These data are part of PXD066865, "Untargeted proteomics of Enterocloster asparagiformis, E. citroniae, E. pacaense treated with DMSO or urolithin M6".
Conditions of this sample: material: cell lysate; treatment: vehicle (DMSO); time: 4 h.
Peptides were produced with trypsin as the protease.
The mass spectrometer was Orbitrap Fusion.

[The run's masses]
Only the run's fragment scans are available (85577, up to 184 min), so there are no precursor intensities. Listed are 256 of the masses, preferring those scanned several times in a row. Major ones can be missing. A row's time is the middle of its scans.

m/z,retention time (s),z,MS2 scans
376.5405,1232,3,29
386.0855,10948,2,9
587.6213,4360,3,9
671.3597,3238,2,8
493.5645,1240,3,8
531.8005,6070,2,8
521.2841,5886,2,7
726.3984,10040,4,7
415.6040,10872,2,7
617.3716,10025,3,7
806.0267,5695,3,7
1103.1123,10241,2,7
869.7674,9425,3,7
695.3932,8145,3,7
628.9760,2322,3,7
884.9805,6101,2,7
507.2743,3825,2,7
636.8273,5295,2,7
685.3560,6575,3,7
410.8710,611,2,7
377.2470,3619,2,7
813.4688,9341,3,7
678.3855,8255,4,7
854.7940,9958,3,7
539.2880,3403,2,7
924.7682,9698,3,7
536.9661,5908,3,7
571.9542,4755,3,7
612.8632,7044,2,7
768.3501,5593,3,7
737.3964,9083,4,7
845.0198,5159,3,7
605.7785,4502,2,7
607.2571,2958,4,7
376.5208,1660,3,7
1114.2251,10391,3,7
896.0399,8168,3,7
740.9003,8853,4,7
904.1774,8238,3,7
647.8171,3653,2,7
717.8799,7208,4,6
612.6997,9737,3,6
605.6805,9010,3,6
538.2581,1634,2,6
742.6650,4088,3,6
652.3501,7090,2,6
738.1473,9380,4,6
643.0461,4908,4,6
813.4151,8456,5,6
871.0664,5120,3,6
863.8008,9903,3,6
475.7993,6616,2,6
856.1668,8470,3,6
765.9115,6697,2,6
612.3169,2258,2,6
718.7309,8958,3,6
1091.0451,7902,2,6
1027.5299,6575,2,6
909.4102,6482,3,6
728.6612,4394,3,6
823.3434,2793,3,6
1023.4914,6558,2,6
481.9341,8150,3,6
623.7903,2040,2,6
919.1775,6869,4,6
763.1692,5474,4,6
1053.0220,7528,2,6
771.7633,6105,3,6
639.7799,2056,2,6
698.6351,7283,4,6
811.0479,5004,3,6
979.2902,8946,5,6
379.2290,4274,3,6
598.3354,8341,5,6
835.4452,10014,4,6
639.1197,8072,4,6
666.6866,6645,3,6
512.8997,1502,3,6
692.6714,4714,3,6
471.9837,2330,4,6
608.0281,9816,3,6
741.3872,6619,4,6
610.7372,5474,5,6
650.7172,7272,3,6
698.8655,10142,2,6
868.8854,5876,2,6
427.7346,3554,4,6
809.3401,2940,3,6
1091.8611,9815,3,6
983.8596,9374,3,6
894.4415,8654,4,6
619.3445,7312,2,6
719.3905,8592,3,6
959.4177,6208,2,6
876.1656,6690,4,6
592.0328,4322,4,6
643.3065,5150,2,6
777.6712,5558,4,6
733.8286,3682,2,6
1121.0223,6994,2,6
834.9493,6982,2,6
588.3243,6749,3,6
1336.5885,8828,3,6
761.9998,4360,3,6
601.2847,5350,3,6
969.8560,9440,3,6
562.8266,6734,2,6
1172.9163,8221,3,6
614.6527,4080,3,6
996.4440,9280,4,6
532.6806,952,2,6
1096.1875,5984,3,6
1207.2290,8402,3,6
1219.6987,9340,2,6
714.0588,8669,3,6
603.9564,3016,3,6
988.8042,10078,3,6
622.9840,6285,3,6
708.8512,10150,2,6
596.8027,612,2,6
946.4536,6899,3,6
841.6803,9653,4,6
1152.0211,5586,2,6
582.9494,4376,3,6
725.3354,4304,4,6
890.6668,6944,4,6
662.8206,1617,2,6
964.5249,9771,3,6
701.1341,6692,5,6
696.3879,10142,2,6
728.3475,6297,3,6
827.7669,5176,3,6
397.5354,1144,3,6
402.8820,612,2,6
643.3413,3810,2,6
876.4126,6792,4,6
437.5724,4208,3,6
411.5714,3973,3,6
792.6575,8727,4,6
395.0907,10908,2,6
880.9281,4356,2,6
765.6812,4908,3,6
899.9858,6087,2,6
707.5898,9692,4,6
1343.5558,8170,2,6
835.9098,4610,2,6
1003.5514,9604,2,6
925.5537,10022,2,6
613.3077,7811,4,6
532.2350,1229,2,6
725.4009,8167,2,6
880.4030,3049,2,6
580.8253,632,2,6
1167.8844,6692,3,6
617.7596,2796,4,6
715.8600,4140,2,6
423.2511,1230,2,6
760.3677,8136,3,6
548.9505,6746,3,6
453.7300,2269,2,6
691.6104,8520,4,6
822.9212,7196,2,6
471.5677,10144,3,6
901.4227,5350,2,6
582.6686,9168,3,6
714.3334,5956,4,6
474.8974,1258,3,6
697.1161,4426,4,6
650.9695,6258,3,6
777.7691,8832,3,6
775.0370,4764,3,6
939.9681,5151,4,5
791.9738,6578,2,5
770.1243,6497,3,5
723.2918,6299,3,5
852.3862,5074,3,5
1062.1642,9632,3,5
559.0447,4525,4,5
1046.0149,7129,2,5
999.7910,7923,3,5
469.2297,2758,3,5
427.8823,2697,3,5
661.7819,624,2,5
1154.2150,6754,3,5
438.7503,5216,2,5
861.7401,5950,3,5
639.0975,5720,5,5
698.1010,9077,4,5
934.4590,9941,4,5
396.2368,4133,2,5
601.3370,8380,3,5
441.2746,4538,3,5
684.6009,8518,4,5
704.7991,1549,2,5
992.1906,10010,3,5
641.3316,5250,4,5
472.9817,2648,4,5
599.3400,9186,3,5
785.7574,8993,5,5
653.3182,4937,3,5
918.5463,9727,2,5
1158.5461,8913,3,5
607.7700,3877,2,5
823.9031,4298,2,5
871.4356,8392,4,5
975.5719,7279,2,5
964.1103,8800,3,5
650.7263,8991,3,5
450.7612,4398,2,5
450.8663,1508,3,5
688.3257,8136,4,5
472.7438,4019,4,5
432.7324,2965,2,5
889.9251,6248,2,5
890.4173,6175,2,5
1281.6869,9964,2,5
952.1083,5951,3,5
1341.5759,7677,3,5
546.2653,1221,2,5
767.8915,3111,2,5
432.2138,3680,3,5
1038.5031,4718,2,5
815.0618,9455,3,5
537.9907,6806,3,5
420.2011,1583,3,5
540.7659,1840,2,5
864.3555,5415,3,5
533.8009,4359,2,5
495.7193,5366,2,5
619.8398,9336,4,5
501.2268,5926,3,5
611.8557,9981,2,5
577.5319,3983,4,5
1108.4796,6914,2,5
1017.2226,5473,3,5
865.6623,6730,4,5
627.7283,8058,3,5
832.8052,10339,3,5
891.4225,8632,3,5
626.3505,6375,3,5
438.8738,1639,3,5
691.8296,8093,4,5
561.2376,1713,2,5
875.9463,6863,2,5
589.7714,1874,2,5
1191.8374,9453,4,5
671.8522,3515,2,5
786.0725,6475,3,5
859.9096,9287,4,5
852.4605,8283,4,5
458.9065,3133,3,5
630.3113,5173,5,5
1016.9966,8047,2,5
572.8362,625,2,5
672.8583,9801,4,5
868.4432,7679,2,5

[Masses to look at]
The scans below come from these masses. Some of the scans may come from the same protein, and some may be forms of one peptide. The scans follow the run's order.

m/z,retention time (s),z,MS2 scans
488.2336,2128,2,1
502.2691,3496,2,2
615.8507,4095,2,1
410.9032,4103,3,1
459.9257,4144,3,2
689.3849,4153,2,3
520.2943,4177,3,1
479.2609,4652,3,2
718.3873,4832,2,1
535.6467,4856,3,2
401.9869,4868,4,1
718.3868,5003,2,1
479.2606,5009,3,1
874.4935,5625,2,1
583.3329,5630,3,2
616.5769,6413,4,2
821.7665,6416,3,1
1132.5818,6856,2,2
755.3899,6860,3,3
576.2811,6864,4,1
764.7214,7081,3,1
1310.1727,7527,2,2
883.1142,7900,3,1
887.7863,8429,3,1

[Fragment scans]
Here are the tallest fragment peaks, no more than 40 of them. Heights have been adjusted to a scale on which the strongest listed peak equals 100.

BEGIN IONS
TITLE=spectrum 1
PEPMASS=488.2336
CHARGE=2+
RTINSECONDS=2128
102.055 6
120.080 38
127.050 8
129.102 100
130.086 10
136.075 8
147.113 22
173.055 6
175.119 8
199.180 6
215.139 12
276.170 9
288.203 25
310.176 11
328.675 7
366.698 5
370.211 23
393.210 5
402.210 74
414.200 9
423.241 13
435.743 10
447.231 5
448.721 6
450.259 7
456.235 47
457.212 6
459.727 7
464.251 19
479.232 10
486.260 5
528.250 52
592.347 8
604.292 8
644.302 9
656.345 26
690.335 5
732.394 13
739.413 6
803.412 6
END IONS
Sequence: GDFKAM(+15.99)YK (confidence 99%)
Fragment assignments:
mz,ion
147.113,y1
310.176,y2
457.212,y3
528.250,y4
656.345,y5
328.675,y5++
803.412,y6
402.210,y6++
459.727,y7++
173.055,b2
129.102,y1-H2O
130.086,y1-NH3
393.210,y3-CH4SO
464.251,y4-CH4SO
592.347,y5-CH4SO
739.413,y6-CH4SO
370.211,y6-CH4SO++
456.235,parent-CH4SO++
479.232,parent-H2O++
276.170,internal FK
120.080,immonium F
136.075,immonium Y

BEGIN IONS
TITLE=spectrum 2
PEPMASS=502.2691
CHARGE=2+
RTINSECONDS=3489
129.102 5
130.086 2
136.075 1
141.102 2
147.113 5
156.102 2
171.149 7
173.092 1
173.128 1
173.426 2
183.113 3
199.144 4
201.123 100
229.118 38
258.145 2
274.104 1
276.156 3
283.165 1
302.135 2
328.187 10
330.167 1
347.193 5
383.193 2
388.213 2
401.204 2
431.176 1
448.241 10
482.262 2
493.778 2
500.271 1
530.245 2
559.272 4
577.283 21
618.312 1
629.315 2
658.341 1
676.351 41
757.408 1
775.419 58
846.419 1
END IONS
Sequence: DIVVETAEK (confidence 99%)
Fragment assignments:
mz,ion
147.113,y1
276.156,y2
347.193,y3
448.241,y4
577.283,y5
676.351,y6
775.419,y7
388.213,y7++
229.118,b2
328.187,b3
129.102,y1-H2O
130.086,y1-NH3
258.145,y2-H2O
330.167,y3-NH3
559.272,y5-H2O
658.341,y6-H2O
757.408,y7-H2O
201.123,a2
171.149,internal VV-CO
173.092,internal TA
199.144,internal VV
302.135,internal ETA
401.204,internal VETA
431.176,internal ETAE

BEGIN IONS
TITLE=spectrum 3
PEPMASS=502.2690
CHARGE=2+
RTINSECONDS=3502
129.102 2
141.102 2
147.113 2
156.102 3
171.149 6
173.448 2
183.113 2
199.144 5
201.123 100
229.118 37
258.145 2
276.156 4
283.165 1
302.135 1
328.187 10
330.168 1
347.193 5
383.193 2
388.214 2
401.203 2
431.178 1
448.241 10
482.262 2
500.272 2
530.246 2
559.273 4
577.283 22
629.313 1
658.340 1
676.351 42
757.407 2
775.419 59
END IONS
Same precursor as scan 2 and at about the same time. Recurring here: scan 2's y1, y2, y3, y4, y5, y6, y7 and y7++.
Sequence: DIVVETAEK (confidence 99%)
Fragment assignments:
mz,ion
147.113,y1
276.156,y2
347.193,y3
448.241,y4
577.283,y5
676.351,y6
775.419,y7
388.214,y7++
229.118,b2
328.187,b3
129.102,y1-H2O
258.145,y2-H2O
330.168,y3-NH3
559.273,y5-H2O
658.340,y6-H2O
757.407,y7-H2O
201.123,a2
171.149,internal VV-CO
199.144,internal VV
302.135,internal ETA
401.203,internal VETA
431.178,internal ETAE

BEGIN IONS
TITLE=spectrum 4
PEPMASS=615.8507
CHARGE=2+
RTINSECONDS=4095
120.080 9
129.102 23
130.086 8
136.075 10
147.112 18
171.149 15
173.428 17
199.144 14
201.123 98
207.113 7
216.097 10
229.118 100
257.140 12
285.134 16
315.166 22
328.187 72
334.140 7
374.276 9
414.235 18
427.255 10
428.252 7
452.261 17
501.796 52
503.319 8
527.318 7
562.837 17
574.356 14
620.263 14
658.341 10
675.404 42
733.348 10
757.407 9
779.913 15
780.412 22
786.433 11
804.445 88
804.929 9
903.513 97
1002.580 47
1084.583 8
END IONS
Relative to scan 2, the neutral mass is about 227.16 Da heavier. Shared peaks include scan 2's b2, b3 and y1. Shifted by that mass: that scan's y2 to 503.319 (y4 here), y3 to 574.356 (y5 here), y4 to 675.404 (y6 here), y5 to 804.445 (y7 here), y6 to 903.513 (y8 here).
Sequence: DIVVETAEKVK (confidence 99%)
Fragment assignments:
mz,ion
147.112,y1
374.276,y3
503.319,y4
574.356,y5
675.404,y6
804.445,y7
903.513,y8
452.261,y8++
1002.580,y9
501.796,y9++
229.118,b2
328.187,b3
427.255,b4
1084.583,b10
129.102,y1-H2O
130.086,y1-NH3
786.433,y7-H2O
201.123,a2
171.149,internal VV-CO
199.144,internal VV
428.252,internal AEKV

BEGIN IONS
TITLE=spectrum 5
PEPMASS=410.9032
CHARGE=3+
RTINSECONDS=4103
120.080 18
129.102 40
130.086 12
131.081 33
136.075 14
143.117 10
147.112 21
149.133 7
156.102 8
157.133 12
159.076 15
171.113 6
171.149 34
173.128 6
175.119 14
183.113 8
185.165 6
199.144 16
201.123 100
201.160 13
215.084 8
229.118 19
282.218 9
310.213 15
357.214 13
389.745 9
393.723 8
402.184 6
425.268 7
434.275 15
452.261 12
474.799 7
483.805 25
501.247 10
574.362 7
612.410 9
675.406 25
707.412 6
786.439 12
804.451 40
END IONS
The same neutral mass as scan 4, in a different charge state and at about the same time. Shared peaks include scan 4's b2, y1, y5, y6, y7 and y8++.
Sequence: DIVVETAEKVK (confidence 98%)
Fragment assignments:
mz,ion
147.112,y1
574.362,y5
675.406,y6
804.451,y7
452.261,y8++
229.118,b2
129.102,y1-H2O
130.086,y1-NH3
786.439,y7-H2O
393.723,y7-H2O++
201.123,a2
357.214,internal EKV

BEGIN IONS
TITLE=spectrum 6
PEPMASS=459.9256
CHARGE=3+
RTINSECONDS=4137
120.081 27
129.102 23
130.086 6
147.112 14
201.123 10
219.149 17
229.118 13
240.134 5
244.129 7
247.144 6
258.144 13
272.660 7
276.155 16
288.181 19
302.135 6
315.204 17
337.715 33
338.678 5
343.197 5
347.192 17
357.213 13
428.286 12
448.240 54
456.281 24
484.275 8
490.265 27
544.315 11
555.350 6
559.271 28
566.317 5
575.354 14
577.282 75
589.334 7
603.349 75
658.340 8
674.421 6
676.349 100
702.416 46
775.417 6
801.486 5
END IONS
Compared with scan 2, this peptide measures about 374.23 Da heavier. The peaks in common include that scan's y1, y2, y3, y4, y5, y6 and y7. Moved by the same mass: that scan's b2 to 603.349 (b5 here), b3 to 702.416 (b6 here).
Sequence: FVKDIVVETAEK (confidence 99%)
Fragment assignments:
mz,ion
147.112,y1
276.155,y2
347.192,y3
448.240,y4
577.282,y5
676.349,y6
338.678,y6++
775.417,y7
566.317,y10++
247.144,b2
490.265,b4
603.349,b5
702.416,b6
801.486,b7
129.102,y1-H2O
130.086,y1-NH3
258.144,y2-H2O
559.271,y5-H2O
658.340,y6-H2O
343.197,b6-NH3++
219.149,a2
575.354,a5
674.421,a6
201.123,internal DI-CO
229.118,internal DI
244.129,internal KD
302.135,internal ETA
357.213,internal KDI
456.281,internal VKDI
120.081,immonium F

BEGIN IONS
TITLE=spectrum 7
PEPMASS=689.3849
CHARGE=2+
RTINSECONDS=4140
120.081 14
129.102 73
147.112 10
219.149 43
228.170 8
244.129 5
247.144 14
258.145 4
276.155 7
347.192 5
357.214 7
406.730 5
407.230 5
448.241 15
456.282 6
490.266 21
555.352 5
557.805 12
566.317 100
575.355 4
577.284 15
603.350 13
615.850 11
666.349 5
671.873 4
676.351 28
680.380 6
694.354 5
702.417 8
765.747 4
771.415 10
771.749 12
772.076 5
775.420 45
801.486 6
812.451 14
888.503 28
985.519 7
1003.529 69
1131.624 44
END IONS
The same neutral mass as scan 6, at another charge and at about the same time. Recurring here: that scan's y1, y2, y3, y4, y5, y6, y7 and y10++.
Sequence: FVKDIVVETAEK (confidence 99%)
Fragment assignments:
mz,ion
147.112,y1
276.155,y2
347.192,y3
448.241,y4
577.284,y5
676.351,y6
775.420,y7
888.503,y8
1003.529,y9
1131.624,y10
566.317,y10++
615.850,y11++
247.144,b2
490.266,b4
603.350,b5
702.417,b6
801.486,b7
129.102,y1-H2O
258.145,y2-H2O
985.519,y9-H2O
557.805,y10-NH3++
219.149,a2
575.355,a5
680.380,parent-H2O++
228.170,internal VK
244.129,internal KD
357.214,internal KDI
456.282,internal VKDI
120.081,immonium F

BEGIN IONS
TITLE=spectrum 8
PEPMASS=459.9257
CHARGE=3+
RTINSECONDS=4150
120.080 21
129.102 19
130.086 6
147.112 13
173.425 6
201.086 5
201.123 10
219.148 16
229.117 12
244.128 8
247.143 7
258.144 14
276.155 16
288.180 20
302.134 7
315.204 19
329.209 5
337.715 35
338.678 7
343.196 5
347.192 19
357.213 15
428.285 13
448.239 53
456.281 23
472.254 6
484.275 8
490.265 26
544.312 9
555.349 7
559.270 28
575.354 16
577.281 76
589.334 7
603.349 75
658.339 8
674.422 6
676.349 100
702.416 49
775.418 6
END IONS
Same neutral mass as scan 7, at another charge and at about the same time. Recurring here: scan 7's b6, y1, y2, y3, y4, y5, y6 and y7.
Sequence: FVKDIVVETAEK (confidence 99%)
Fragment assignments:
mz,ion
147.112,y1
276.155,y2
347.192,y3
448.239,y4
577.281,y5
676.349,y6
338.678,y6++
775.418,y7
247.143,b2
490.265,b4
603.349,b5
702.416,b6
129.102,y1-H2O
130.086,y1-NH3
258.144,y2-H2O
559.270,y5-H2O
658.339,y6-H2O
472.254,b4-H2O
343.196,b6-NH3++
219.148,a2
575.354,a5
674.422,a6
201.086,internal AE
201.123,internal DI-CO
229.117,internal DI
244.128,internal KD
302.134,internal ETA
357.213,internal KDI
456.281,internal VKDI
120.080,immonium F

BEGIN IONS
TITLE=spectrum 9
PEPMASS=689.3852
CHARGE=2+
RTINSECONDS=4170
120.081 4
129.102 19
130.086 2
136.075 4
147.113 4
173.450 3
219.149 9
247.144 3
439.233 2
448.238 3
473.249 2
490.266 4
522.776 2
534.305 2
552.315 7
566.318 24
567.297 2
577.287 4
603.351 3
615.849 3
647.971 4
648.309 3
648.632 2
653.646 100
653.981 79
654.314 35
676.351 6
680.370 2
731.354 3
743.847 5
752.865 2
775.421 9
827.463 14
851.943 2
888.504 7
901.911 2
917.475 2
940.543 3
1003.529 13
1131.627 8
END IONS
The same neutral mass as scan 8, in a different charge state and at about the same time. Recurring here: that scan's b2, b4, b5, y1, y4, y5, y6 and y7.
Sequence: FVKDIVVETAEK (confidence 99%)
Fragment assignments:
mz,ion
147.113,y1
448.238,y4
577.287,y5
676.351,y6
775.421,y7
888.504,y8
1003.529,y9
1131.627,y10
566.318,y10++
615.849,y11++
247.144,b2
490.266,b4
603.351,b5
129.102,y1-H2O
130.086,y1-NH3
219.149,a2
120.081,immonium F

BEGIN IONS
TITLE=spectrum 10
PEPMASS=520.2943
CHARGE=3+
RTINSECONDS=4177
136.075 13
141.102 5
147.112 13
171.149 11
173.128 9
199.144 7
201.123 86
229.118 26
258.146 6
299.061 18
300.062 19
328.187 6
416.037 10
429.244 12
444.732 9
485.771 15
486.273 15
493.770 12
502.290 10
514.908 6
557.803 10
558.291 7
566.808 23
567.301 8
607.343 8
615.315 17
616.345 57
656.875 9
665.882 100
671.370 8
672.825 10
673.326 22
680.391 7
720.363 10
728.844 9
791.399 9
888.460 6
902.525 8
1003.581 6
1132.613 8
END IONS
Relative to scan 5, the neutral mass is about 328.17 Da heavier. The peaks in common include scan 5's b2 and y1. Moved by the same mass, divided by the ion's charge: that scan's y5 to 902.525 (y8 here), y6 to 1003.581 (y9 here), y7 to 1132.613 (y10 here), y8++ to 616.345 (y11++ here).
Sequence: DIVVETAEKVKAEK (confidence 90%)
Fragment assignments:
mz,ion
147.112,y1
902.525,y8
1003.581,y9
502.290,y9++
1132.613,y10
566.808,y10++
616.345,y11++
665.882,y12++
229.118,b2
328.187,b3
258.146,y2-H2O
493.770,y9-NH3++
557.803,y10-H2O++
558.291,y10-NH3++
607.343,y11-H2O++
656.875,y12-H2O++
201.123,a2
171.149,internal VV-CO
199.144,internal VV

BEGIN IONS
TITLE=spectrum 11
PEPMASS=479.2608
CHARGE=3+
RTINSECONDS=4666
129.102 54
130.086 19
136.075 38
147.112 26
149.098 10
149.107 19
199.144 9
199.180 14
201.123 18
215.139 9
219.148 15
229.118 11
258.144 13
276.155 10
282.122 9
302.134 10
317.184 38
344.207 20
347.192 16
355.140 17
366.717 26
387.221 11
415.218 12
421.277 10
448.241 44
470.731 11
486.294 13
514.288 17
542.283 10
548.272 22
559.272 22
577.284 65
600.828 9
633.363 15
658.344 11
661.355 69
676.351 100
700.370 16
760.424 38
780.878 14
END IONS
Compared with scan 9, this peptide measures about 58.00 Da heavier. Recurring here: scan 9's y1, y4, y5 and y6. Moved by the same mass: scan 9's b4 to 548.272, b5 to 661.355.
Sequence: FVK(+58.01)DIVVETAEK (confidence 70%); or something else (confidence 30%)
Fragment assignments:
mz,ion
147.112,y1
276.155,y2
347.192,y3
448.241,y4
577.284,y5
676.351,y6
548.272,b4
661.355,b5
760.424,b6
129.102,y1-H2O
130.086,y1-NH3
258.144,y2-H2O
559.272,y5-H2O
658.344,y6-H2O
219.148,a2
633.363,a5
199.144,internal VV
201.123,internal DI-CO
229.118,internal DI
302.134,internal K(+58.01)D
415.218,internal K(+58.01)DI
514.288,internal VK(+58.01)DI

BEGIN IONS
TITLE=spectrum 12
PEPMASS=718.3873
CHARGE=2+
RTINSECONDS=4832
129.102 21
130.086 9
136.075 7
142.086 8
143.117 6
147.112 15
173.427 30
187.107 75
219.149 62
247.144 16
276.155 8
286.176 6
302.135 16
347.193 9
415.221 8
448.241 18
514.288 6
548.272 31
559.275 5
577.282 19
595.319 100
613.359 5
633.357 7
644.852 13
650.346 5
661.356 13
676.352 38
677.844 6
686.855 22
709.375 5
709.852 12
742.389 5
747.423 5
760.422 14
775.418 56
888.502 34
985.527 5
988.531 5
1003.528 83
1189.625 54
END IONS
Relative to scan 9, the neutral mass is about 58.00 Da heavier. Shared peaks include scan 9's b2, y1, y4, y5, y6, y7, y8 and y9. Moved by the same mass, divided by the ion's charge: scan 9's b4 to 548.272, b5 to 661.356, y10 to 1189.625, y10++ to 595.319, y11++ to 644.852.
Sequence: FVK(+58.01)DIVVETAEK (confidence 75%); or something else (confidence 25%)
Fragment assignments:
mz,ion
147.112,y1
276.155,y2
347.193,y3
448.241,y4
577.282,y5
676.352,y6
775.418,y7
888.502,y8
1003.528,y9
1189.625,y10
595.319,y10++
644.852,y11++
247.144,b2
548.272,b4
661.356,b5
760.422,b6
988.531,b8
129.102,y1-H2O
130.086,y1-NH3
559.275,y5-H2O
985.527,y9-H2O
219.149,a2
633.357,a5
709.375,parent-H2O++
286.176,internal VK(+58.01)
302.135,internal K(+58.01)D
415.221,internal K(+58.01)DI
514.288,internal VK(+58.01)DI

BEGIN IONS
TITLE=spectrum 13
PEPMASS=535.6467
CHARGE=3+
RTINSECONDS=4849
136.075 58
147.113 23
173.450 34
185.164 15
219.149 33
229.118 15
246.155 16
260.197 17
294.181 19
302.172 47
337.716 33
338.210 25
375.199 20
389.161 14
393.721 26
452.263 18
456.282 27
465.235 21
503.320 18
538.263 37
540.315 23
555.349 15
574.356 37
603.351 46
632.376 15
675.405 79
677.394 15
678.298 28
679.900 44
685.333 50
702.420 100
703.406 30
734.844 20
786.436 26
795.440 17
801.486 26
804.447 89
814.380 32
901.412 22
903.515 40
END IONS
Compared with scan 9, the neutral mass is about 227.16 Da heavier. Recurring here: scan 9's b5 and y1. Shifted by that mass, divided by the ion's charge: scan 9's y4 to 675.405 (y6 here), y5 to 804.447 (y7 here), y6 to 903.515 (y8 here), y10++ to 679.900 (y12++ here).
Sequence: FVKDIVVETAEKVK (confidence 99%)
Fragment assignments:
mz,ion
147.113,y1
503.320,y4
574.356,y5
675.405,y6
338.210,y6++
804.447,y7
903.515,y8
452.263,y8++
679.900,y12++
603.351,b5
702.420,b6
801.486,b7
786.436,y7-H2O
393.721,y7-H2O++
219.149,a2
229.118,internal DI
456.282,internal VKDI

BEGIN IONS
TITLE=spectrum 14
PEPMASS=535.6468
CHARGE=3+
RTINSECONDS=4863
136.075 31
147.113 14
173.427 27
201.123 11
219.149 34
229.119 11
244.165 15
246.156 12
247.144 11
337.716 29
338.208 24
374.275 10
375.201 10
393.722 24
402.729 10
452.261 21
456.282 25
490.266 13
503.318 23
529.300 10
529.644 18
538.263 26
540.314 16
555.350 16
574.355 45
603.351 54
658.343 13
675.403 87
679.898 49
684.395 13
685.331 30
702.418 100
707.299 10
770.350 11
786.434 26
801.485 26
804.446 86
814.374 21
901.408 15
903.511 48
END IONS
Same precursor as scan 13 and at about the same time. Shared peaks include that scan's y4, y5, y6, y6++, y7, y8, y8++ and y12++.
Sequence: FVKDIVVETAEKVK (confidence 99%)
Fragment assignments:
mz,ion
147.113,y1
374.275,y3
503.318,y4
574.355,y5
675.403,y6
338.208,y6++
804.446,y7
402.729,y7++
903.511,y8
452.261,y8++
679.898,y12++
247.144,b2
490.266,b4
603.351,b5
702.418,b6
801.485,b7
786.434,y7-H2O
393.722,y7-H2O++
219.149,a2
529.644,parent-H2O+++
201.123,internal DI-CO
229.119,internal DI
456.282,internal VKDI

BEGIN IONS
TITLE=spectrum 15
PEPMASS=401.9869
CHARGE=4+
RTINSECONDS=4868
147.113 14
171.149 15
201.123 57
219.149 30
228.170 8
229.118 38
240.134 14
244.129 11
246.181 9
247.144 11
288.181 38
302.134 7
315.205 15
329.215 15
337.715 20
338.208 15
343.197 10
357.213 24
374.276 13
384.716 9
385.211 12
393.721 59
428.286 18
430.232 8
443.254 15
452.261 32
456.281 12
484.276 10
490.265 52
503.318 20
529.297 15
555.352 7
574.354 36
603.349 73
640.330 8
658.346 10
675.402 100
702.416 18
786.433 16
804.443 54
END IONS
The same neutral mass as scan 14, at another charge and at about the same time. Shared peaks include that scan's y1, y3, y4, y5, y6, y6++, y7 and y8++.
Sequence: FVKDIVVETAEKVK (confidence 99%)
Fragment assignments:
mz,ion
147.113,y1
246.181,y2
374.276,y3
503.318,y4
574.354,y5
675.402,y6
338.208,y6++
804.443,y7
452.261,y8++
247.144,b2
490.265,b4
603.349,b5
702.416,b6
228.170,y2-H2O
786.433,y7-H2O
393.721,y7-H2O++
443.254,y8-H2O++
343.197,b6-NH3++
219.149,a2
201.123,internal DI-CO
229.118,internal DI
244.129,internal KD
302.134,internal ETA
357.213,internal KDI
430.232,internal TAEK
456.281,internal VKDI

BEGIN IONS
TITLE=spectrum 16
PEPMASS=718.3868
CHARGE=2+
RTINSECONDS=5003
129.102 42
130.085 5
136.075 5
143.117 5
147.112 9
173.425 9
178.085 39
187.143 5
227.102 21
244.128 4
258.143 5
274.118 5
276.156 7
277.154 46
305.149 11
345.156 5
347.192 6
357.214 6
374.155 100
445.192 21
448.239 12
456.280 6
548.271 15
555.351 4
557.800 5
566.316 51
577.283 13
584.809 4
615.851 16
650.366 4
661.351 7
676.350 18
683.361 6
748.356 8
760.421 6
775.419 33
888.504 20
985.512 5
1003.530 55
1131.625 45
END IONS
Sequence: not identified

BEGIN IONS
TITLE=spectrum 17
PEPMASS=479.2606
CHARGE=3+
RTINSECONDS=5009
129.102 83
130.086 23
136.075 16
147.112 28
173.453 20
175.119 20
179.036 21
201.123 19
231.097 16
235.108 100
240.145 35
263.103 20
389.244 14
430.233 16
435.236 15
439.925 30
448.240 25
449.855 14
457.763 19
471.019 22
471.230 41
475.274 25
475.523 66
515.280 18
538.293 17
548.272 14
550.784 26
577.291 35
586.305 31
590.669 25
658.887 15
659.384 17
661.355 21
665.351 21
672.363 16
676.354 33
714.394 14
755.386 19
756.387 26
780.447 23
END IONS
Compared with scan 9, the neutral mass is about 58.00 Da heavier. Shared peaks include scan 9's y1, y4 and y6. Moved by the same mass: that scan's b4 to 548.272, b5 to 661.355.
Sequence: FVK(+58.01)DIVVETAEK (confidence 70%); or something else (confidence 30%)
Fragment assignments:
mz,ion
147.112,y1
448.240,y4
676.354,y6
548.272,b4
661.355,b5
129.102,y1-H2O
130.086,y1-NH3
430.233,y4-H2O

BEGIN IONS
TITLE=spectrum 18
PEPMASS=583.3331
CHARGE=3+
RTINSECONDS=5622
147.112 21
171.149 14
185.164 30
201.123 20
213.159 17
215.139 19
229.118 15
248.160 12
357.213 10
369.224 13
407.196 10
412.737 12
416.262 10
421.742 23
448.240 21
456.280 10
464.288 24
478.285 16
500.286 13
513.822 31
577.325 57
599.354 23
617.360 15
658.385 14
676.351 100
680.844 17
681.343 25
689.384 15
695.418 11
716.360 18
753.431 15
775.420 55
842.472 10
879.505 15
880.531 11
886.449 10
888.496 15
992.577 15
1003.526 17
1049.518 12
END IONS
Against scan 9, this peptide measures about 370.22 Da heavier. Shared peaks include scan 9's y1, y4, y6, y7, y8 and y9. Shifted by that mass: that scan's b2 to 617.360 (b5 here).
Sequence: ELKFVKDIVVETAEK (confidence 99%)
Fragment assignments:
mz,ion
147.112,y1
448.240,y4
676.351,y6
775.420,y7
888.496,y8
1003.526,y9
689.384,y12++
753.431,y13++
617.360,b5
500.286,b4-H2O
599.354,b5-H2O
842.472,b7-H2O
421.742,b7-H2O++
478.285,b8-H2O++
215.139,a2
577.325,parent-H2O+++
185.164,internal IV-CO
201.123,internal DI-CO
213.159,internal IV
229.118,internal DI
456.280,internal VKDI
Probable co-eluting peptide: VVASPKPAEIVEIGAIR, 3+, precursor 583.68. Ions: b4 357.213, y4 416.262, y6 658.385, b10 992.577

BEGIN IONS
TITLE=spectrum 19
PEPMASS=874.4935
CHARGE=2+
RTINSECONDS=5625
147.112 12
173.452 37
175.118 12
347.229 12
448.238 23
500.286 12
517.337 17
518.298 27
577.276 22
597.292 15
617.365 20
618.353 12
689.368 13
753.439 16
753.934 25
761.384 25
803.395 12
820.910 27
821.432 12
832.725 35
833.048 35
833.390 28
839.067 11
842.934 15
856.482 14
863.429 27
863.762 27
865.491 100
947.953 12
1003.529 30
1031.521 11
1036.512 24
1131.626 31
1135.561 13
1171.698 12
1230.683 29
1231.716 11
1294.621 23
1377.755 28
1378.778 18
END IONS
Same neutral mass as scan 18, in a different charge state and at about the same time. Recurring here: that scan's b5, y1, y4, y9 and y13++.
Sequence: ELKFVKDIVVETAEK (confidence 99%)
Fragment assignments:
mz,ion
147.112,y1
448.238,y4
577.276,y5
1003.529,y9
1131.626,y10
1230.683,y11
1377.755,y12
753.439,y13++
518.298,b4
617.365,b5
1171.698,b10
500.286,b4-H2O
865.491,parent-H2O++
753.934,y13++ 13C

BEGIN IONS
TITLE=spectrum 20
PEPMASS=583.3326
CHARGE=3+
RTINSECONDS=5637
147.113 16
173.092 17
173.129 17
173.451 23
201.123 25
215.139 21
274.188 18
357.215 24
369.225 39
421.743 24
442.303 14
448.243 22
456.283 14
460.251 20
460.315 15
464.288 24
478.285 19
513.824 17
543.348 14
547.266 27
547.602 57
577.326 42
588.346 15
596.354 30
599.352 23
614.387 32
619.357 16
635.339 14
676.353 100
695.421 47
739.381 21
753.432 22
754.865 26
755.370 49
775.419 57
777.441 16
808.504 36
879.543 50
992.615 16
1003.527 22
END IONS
The same precursor as scan 18 and at about the same time. Recurring here: scan 18's y1, y4, y6, y7, y9 and y13++.
Sequence: ELKFVKDIVVETAEK (confidence 90%)
Fragment assignments:
mz,ion
147.113,y1
448.243,y4
676.353,y6
775.419,y7
1003.527,y9
753.432,y13++
599.352,b5-H2O
421.743,b7-H2O++
478.285,b8-H2O++
215.139,a2
577.326,parent-H2O+++
357.215,internal KDI
456.283,internal VKDI

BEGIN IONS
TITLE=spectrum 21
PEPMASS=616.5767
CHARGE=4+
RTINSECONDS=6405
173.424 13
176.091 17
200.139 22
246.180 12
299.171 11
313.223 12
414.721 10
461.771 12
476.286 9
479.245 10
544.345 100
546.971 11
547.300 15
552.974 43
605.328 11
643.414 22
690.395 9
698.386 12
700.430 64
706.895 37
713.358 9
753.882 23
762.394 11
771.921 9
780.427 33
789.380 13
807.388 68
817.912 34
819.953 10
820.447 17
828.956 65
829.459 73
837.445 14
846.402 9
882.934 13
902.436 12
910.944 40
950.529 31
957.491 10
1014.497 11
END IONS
Sequence: AKIYESDPFARLDQEGVGQLVK (confidence 99%)
Fragment assignments:
mz,ion
246.180,y2
544.345,y5
643.414,y6
700.430,y7
706.895,y13++
780.427,y14++
828.956,y15++
552.974,y15+++
200.139,b2
313.223,b3
476.286,b4
605.328,b5
807.388,b7
753.882,b13++
817.912,b14++
910.944,b16++
698.386,y13-NH3++
771.921,y14-NH3++
819.953,y15-H2O++
820.447,y15-NH3++
789.380,b7-H2O
902.436,b16-NH3++
299.171,internal GQL
829.459,y15++ 13C

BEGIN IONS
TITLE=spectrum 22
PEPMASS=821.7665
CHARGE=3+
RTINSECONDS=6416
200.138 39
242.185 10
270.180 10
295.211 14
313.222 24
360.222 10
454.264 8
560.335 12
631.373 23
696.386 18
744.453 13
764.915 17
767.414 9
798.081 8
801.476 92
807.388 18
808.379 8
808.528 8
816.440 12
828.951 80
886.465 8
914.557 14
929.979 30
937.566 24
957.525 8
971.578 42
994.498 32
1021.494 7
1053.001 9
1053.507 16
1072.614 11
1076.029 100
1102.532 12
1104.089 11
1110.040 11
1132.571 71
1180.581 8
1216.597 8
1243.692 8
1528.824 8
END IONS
Same neutral mass as scan 21, in a different charge state and at about the same time. Shared peaks include that scan's b2, b3, b7 and y15++.
Sequence: AKIYESDPFARLDQEGVGQLVK (confidence 90%)
Fragment assignments:
mz,ion
957.525,y9
828.951,y15++
886.465,y16++
929.979,y17++
994.498,y18++
1076.029,y19++
1132.571,y20++
798.081,y21+++
200.138,b2
313.222,b3
807.388,b7
1053.001,b19++
295.211,b3-H2O
1053.507,b19++ 13C
Probable co-eluting peptide: LKPGSVIIEPTSGNTGIGLASIAAAK, 3+, precursor 822.47. Ions: b2 242.185, y4 360.222, y6 560.335, y7 631.373, y8 744.453, y9 801.476, b8 808.528, y10 914.557, b9 937.566, y11 971.578, y14 1243.692, y17 1528.824

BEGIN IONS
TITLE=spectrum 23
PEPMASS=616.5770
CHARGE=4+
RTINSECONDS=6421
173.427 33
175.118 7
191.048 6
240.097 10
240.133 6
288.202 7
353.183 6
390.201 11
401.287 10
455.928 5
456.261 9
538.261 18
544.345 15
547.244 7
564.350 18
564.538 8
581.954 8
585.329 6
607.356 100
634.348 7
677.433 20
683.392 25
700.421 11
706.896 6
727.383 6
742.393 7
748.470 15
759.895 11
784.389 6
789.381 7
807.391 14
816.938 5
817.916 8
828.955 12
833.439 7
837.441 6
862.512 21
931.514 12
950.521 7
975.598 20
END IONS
Same precursor as scan 21 and at about the same time. Recurring here: scan 21's b7, b14++, y5, y13++ and y15++.
Sequence: AKIYESDPFARLDQEGVGQLVK (confidence 60%); or something else (confidence 40%)
Fragment assignments:
mz,ion
544.345,y5
706.896,y13++
828.955,y15++
807.391,b7
817.916,b14++
789.381,b7-H2O

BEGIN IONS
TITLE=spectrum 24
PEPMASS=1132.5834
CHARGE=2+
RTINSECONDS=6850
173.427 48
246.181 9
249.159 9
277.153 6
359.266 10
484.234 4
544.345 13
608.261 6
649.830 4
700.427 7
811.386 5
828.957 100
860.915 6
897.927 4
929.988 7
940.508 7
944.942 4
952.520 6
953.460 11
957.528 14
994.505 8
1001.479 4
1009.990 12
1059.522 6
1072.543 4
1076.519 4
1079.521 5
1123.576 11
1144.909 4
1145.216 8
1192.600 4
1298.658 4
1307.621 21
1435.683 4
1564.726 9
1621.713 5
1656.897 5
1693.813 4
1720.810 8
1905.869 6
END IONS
Against scan 22, the neutral mass is about 199.13 Da lighter. Recurring here: that scan's y9, y15++, y17++ and y18++. Shifted by that mass, divided by the ion's charge: scan 22's b7 to 608.261 (b5 here), b19++ to 953.460 (b17++ here).
Sequence: IYESDPFARLDQEGVGQLVK (confidence 99%)
Fragment assignments:
mz,ion
246.181,y2
359.266,y3
544.345,y5
700.427,y7
957.528,y9
1072.543,y10
1656.897,y15
828.957,y15++
929.988,y17++
994.505,y18++
277.153,b2
608.261,b5
1079.521,b9
1192.600,b10
1307.621,b11
1435.683,b12
1564.726,b13
811.386,b14++
1720.810,b15
860.915,b15++
1905.869,b17
953.460,b17++
1009.990,b18++
1059.522,b19++
940.508,y9-NH3
944.942,b17-NH3++
1001.479,b18-NH3++
249.159,a2
1123.576,parent-H2O++

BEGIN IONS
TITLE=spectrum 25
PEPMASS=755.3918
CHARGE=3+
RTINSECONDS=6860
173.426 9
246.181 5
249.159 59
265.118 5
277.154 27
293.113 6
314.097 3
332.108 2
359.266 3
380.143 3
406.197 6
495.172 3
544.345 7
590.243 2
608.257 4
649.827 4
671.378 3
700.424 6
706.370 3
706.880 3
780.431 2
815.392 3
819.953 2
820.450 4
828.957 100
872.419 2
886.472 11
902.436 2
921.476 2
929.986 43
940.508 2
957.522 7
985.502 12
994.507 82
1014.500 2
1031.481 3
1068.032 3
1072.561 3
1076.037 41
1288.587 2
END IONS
The same neutral mass as scan 24, in a different charge state and at about the same time. Shared peaks include scan 24's b5, y2, y3, y5, y10, y15++, y17++ and y18++.
Sequence: IYESDPFARLDQEGVGQLVK (confidence 99%)
Fragment assignments:
mz,ion
246.181,y2
359.266,y3
544.345,y5
1072.561,y10
671.378,y12++
780.431,y14++
828.957,y15++
886.472,y16++
929.986,y17++
994.507,y18++
1076.037,y19++
277.154,b2
406.197,b3
608.257,b5
940.508,y9-NH3
819.953,y15-H2O++
820.450,y15-NH3++
921.476,y17-NH3++
985.502,y18-H2O++
590.243,b5-H2O
249.159,a2
265.118,internal YE-CO
293.113,internal YE
314.097,internal ESD-H2O
332.108,internal ESD
380.143,internal YES
495.172,internal YESD

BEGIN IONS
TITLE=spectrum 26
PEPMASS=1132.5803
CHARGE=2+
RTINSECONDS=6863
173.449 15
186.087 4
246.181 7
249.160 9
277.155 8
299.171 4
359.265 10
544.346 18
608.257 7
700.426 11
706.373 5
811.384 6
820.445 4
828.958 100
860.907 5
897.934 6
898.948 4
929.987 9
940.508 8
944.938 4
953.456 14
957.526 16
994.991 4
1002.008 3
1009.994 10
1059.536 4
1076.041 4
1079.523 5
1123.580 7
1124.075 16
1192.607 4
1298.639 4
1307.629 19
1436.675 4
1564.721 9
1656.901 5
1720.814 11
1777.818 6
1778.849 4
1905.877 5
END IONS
The same precursor as scan 24 and at about the same time. Recurring here: scan 24's y2, y3, y5, y7, y9, y15, y15++ and y17++.
Sequence: IYESDPFARLDQEGVGQLVK (confidence 99%)
Fragment assignments:
mz,ion
246.181,y2
359.265,y3
544.346,y5
700.426,y7
957.526,y9
1656.901,y15
828.958,y15++
929.987,y17++
1076.041,y19++
277.155,b2
608.257,b5
1079.523,b9
1192.607,b10
1307.629,b11
1564.721,b13
811.384,b14++
1720.814,b15
860.907,b15++
1777.818,b16
1905.877,b17
953.456,b17++
1009.994,b18++
1059.536,b19++
940.508,y9-NH3
820.445,y15-NH3++
944.938,b17-NH3++
249.160,a2
1123.580,parent-H2O++
1124.075,parent-NH3++
186.087,internal GQ
299.171,internal GQL

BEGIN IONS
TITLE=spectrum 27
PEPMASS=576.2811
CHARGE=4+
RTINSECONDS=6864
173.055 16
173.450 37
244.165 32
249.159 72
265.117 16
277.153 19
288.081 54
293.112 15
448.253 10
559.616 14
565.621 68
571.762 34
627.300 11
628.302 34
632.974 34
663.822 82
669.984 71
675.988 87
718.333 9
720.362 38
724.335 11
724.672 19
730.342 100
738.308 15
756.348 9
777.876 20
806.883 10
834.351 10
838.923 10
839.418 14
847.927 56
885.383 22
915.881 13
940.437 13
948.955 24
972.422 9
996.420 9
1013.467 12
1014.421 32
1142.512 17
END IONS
Sequence: IYESDPFARLDQEGVGQLVK + a calcium ion in place of two protons (+37.947 Da) (site open) (confidence 40%); or something else (confidence 60%)
Fragment assignments:
mz,ion
244.165,y4++
847.927,y15++
565.621,y15+++
948.955,y17++
632.974,y17+++
675.988,y18+++
730.342,y19+++
277.153,b2
972.422,b17++
838.923,y15-H2O++
839.418,y15-NH3++
940.437,y17-NH3++
249.159,a2
265.117,internal YE-CO
293.112,internal YE

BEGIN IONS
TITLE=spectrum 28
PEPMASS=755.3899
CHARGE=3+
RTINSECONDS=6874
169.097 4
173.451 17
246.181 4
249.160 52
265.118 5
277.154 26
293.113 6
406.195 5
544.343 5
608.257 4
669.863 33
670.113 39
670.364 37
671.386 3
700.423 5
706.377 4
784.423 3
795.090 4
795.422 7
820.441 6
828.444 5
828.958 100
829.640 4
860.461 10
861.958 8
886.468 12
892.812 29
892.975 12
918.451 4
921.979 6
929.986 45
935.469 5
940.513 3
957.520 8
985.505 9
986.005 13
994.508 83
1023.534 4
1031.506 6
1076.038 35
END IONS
The same neutral mass as scan 26, in a different charge state and at about the same time. Shared peaks include that scan's b2, b5, y2, y5, y15++, y17++ and y19++.
Sequence: IYESDPFARLDQEGVGQLVK (confidence 99%)
Fragment assignments:
mz,ion
246.181,y2
544.343,y5
828.958,y15++
886.468,y16++
929.986,y17++
994.508,y18++
1076.038,y19++
277.154,b2
406.195,b3
608.257,b5
940.513,y9-NH3
820.441,y15-NH3++
985.505,y18-H2O++
249.160,a2
265.118,internal YE-CO
293.113,internal YE
986.005,y18-H2O++ 13C

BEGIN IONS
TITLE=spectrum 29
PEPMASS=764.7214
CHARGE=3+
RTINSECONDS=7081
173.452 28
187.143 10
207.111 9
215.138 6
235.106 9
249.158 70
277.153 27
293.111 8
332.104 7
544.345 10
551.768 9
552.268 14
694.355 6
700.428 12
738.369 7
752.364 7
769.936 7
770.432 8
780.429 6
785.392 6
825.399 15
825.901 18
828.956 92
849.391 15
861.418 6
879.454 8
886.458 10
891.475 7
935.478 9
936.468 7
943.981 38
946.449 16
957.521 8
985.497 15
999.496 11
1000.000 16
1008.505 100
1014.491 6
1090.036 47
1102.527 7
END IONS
Sequence: IYES(+27.99)DPFARLDQEGVGQLVK (confidence 40%); or something else (confidence 60%)
Fragment assignments:
mz,ion
544.345,y5
700.428,y7
780.429,y14++
828.956,y15++
886.458,y16++
943.981,y17++
1008.505,y18++
1090.036,y19++
277.153,b2
935.478,y17-NH3++
999.496,y18-H2O++
1000.000,y18-NH3++
249.158,a2
293.111,internal YE

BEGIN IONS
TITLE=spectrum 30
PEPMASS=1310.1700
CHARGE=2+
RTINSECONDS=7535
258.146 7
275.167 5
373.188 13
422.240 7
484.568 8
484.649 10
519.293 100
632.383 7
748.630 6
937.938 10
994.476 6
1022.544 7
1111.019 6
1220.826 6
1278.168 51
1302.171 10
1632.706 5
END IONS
Sequence: M(+15.99)ILSDTVEQREEALNELIPFQK (confidence 90%)
Fragment assignments:
mz,ion
275.167,y2
422.240,y3
519.293,y4
632.383,y5
1022.544,y17++
937.938,b16++
994.476,b17++
258.146,y2-NH3
1278.168,parent-CH4SO++
373.188,internal PFQ

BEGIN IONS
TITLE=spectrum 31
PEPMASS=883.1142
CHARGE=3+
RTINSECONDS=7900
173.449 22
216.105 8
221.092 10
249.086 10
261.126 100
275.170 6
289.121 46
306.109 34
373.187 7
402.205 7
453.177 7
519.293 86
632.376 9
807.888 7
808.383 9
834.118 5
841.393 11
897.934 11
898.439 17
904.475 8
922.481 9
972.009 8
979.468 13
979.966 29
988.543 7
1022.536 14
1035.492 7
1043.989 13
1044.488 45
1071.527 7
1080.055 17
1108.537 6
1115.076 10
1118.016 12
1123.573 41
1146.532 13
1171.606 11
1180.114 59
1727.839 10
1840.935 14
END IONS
Sequence: (+27.99)-M(+15.99)ILSDTVEQREEALNELIPFQK (confidence 35%); or something else (confidence 65%)
Fragment assignments:
mz,ion
275.170,y2
519.293,y4
632.376,y5
988.543,y8
922.481,y15++
972.009,y16++
1022.536,y17++
1080.055,y18++
1123.573,y19++
1180.114,y20++
289.121,b2
402.205,b3
1071.527,y18-NH3++
1171.606,y20-NH3++
261.126,a2
373.187,internal PFQ

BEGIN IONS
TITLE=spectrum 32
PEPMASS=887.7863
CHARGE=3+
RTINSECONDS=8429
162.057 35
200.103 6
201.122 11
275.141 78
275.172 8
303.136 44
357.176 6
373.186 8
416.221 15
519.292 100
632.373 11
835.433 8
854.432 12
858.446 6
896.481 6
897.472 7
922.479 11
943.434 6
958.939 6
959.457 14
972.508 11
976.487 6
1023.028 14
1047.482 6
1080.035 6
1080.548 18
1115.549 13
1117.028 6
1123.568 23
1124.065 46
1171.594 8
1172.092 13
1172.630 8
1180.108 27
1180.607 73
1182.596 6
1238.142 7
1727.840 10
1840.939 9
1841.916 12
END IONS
Sequence: (+42.01)-M(+15.99)ILSDTVEQREEALNELIPFQK (confidence 40%); or something else (confidence 60%)
Fragment assignments:
mz,ion
275.172,y2
519.292,y4
632.373,y5
922.479,y15++
1123.568,y19++
1180.108,y20++
303.136,b2
416.221,b3
958.939,b16++
1171.594,y20-NH3++
162.057,a1
275.141,a2
201.122,internal LS
357.176,internal VEQ
373.186,internal PFQ
1124.065,y19++ 13C
1172.092,y20-NH3++ 13C
1180.607,y20++ 13C

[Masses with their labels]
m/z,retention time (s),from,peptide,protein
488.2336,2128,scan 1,GDFKAM(+15.99)YK,ppdK
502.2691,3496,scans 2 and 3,DIVVETAEK,ppdK
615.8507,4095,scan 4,DIVVETAEKVK,ppdK
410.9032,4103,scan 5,DIVVETAEKVK,ppdK
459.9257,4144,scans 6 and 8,FVKDIVVETAEK,ppdK
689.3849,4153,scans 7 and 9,FVKDIVVETAEK,ppdK
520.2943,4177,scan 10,DIVVETAEKVKAEK,ppdK
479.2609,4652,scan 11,FVK(+58.01)DIVVETAEK (uncertain),"ppdK, if the peptide is right"
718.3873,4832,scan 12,FVK(+58.01)DIVVETAEK (uncertain),"ppdK, if the peptide is right"
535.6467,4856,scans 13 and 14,FVKDIVVETAEKVK,ppdK
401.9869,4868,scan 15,FVKDIVVETAEKVK,ppdK
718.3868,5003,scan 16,unassigned,-
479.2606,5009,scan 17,FVK(+58.01)DIVVETAEK (uncertain),"ppdK, if the peptide is right"
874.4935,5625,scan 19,ELKFVKDIVVETAEK,ppdK
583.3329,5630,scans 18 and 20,ELKFVKDIVVETAEK,ppdK
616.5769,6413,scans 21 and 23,AKIYESDPFARLDQEGVGQLVK,ppdK
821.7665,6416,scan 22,AKIYESDPFARLDQEGVGQLVK,ppdK
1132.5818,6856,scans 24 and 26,IYESDPFARLDQEGVGQLVK,ppdK
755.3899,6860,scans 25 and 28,IYESDPFARLDQEGVGQLVK,ppdK
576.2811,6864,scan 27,"IYESDPFARLDQEGVGQLVK, carrying a calcium ion in place of two protons (+37.947 Da) at an undetermined site (only a guess)","ppdK, if the peptide is right"
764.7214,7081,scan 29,IYES(+27.99)DPFARLDQEGVGQLVK (only a guess),"ppdK, if the peptide is right"
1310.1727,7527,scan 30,M(+15.99)ILSDTVEQREEALNELIPFQK,ppdK
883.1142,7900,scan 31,(+27.99)-M(+15.99)ILSDTVEQREEALNELIPFQK (only a guess),"ppdK, if the peptide is right"
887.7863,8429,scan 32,(+42.01)-M(+15.99)ILSDTVEQREEALNELIPFQK (only a guess),"ppdK, if the peptide is right"

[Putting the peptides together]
- Scans 1, 2, 3, 4, 5, 6, 7, 8, 9, 10, 13, 14, 15, 18, 19, 20, 21, 22, 24, 25, 26, 28 and 30: 10 peptides of Pyruvate, phosphate dikinase (ppdK, C0CX47, [Clostridium] asparagiforme). These scans cover residues 580-609, 715-734 and 794-815 of its 876 residues. Scans 11, 12, 17, 23, 27, 29, 31 and 32 may belong here too.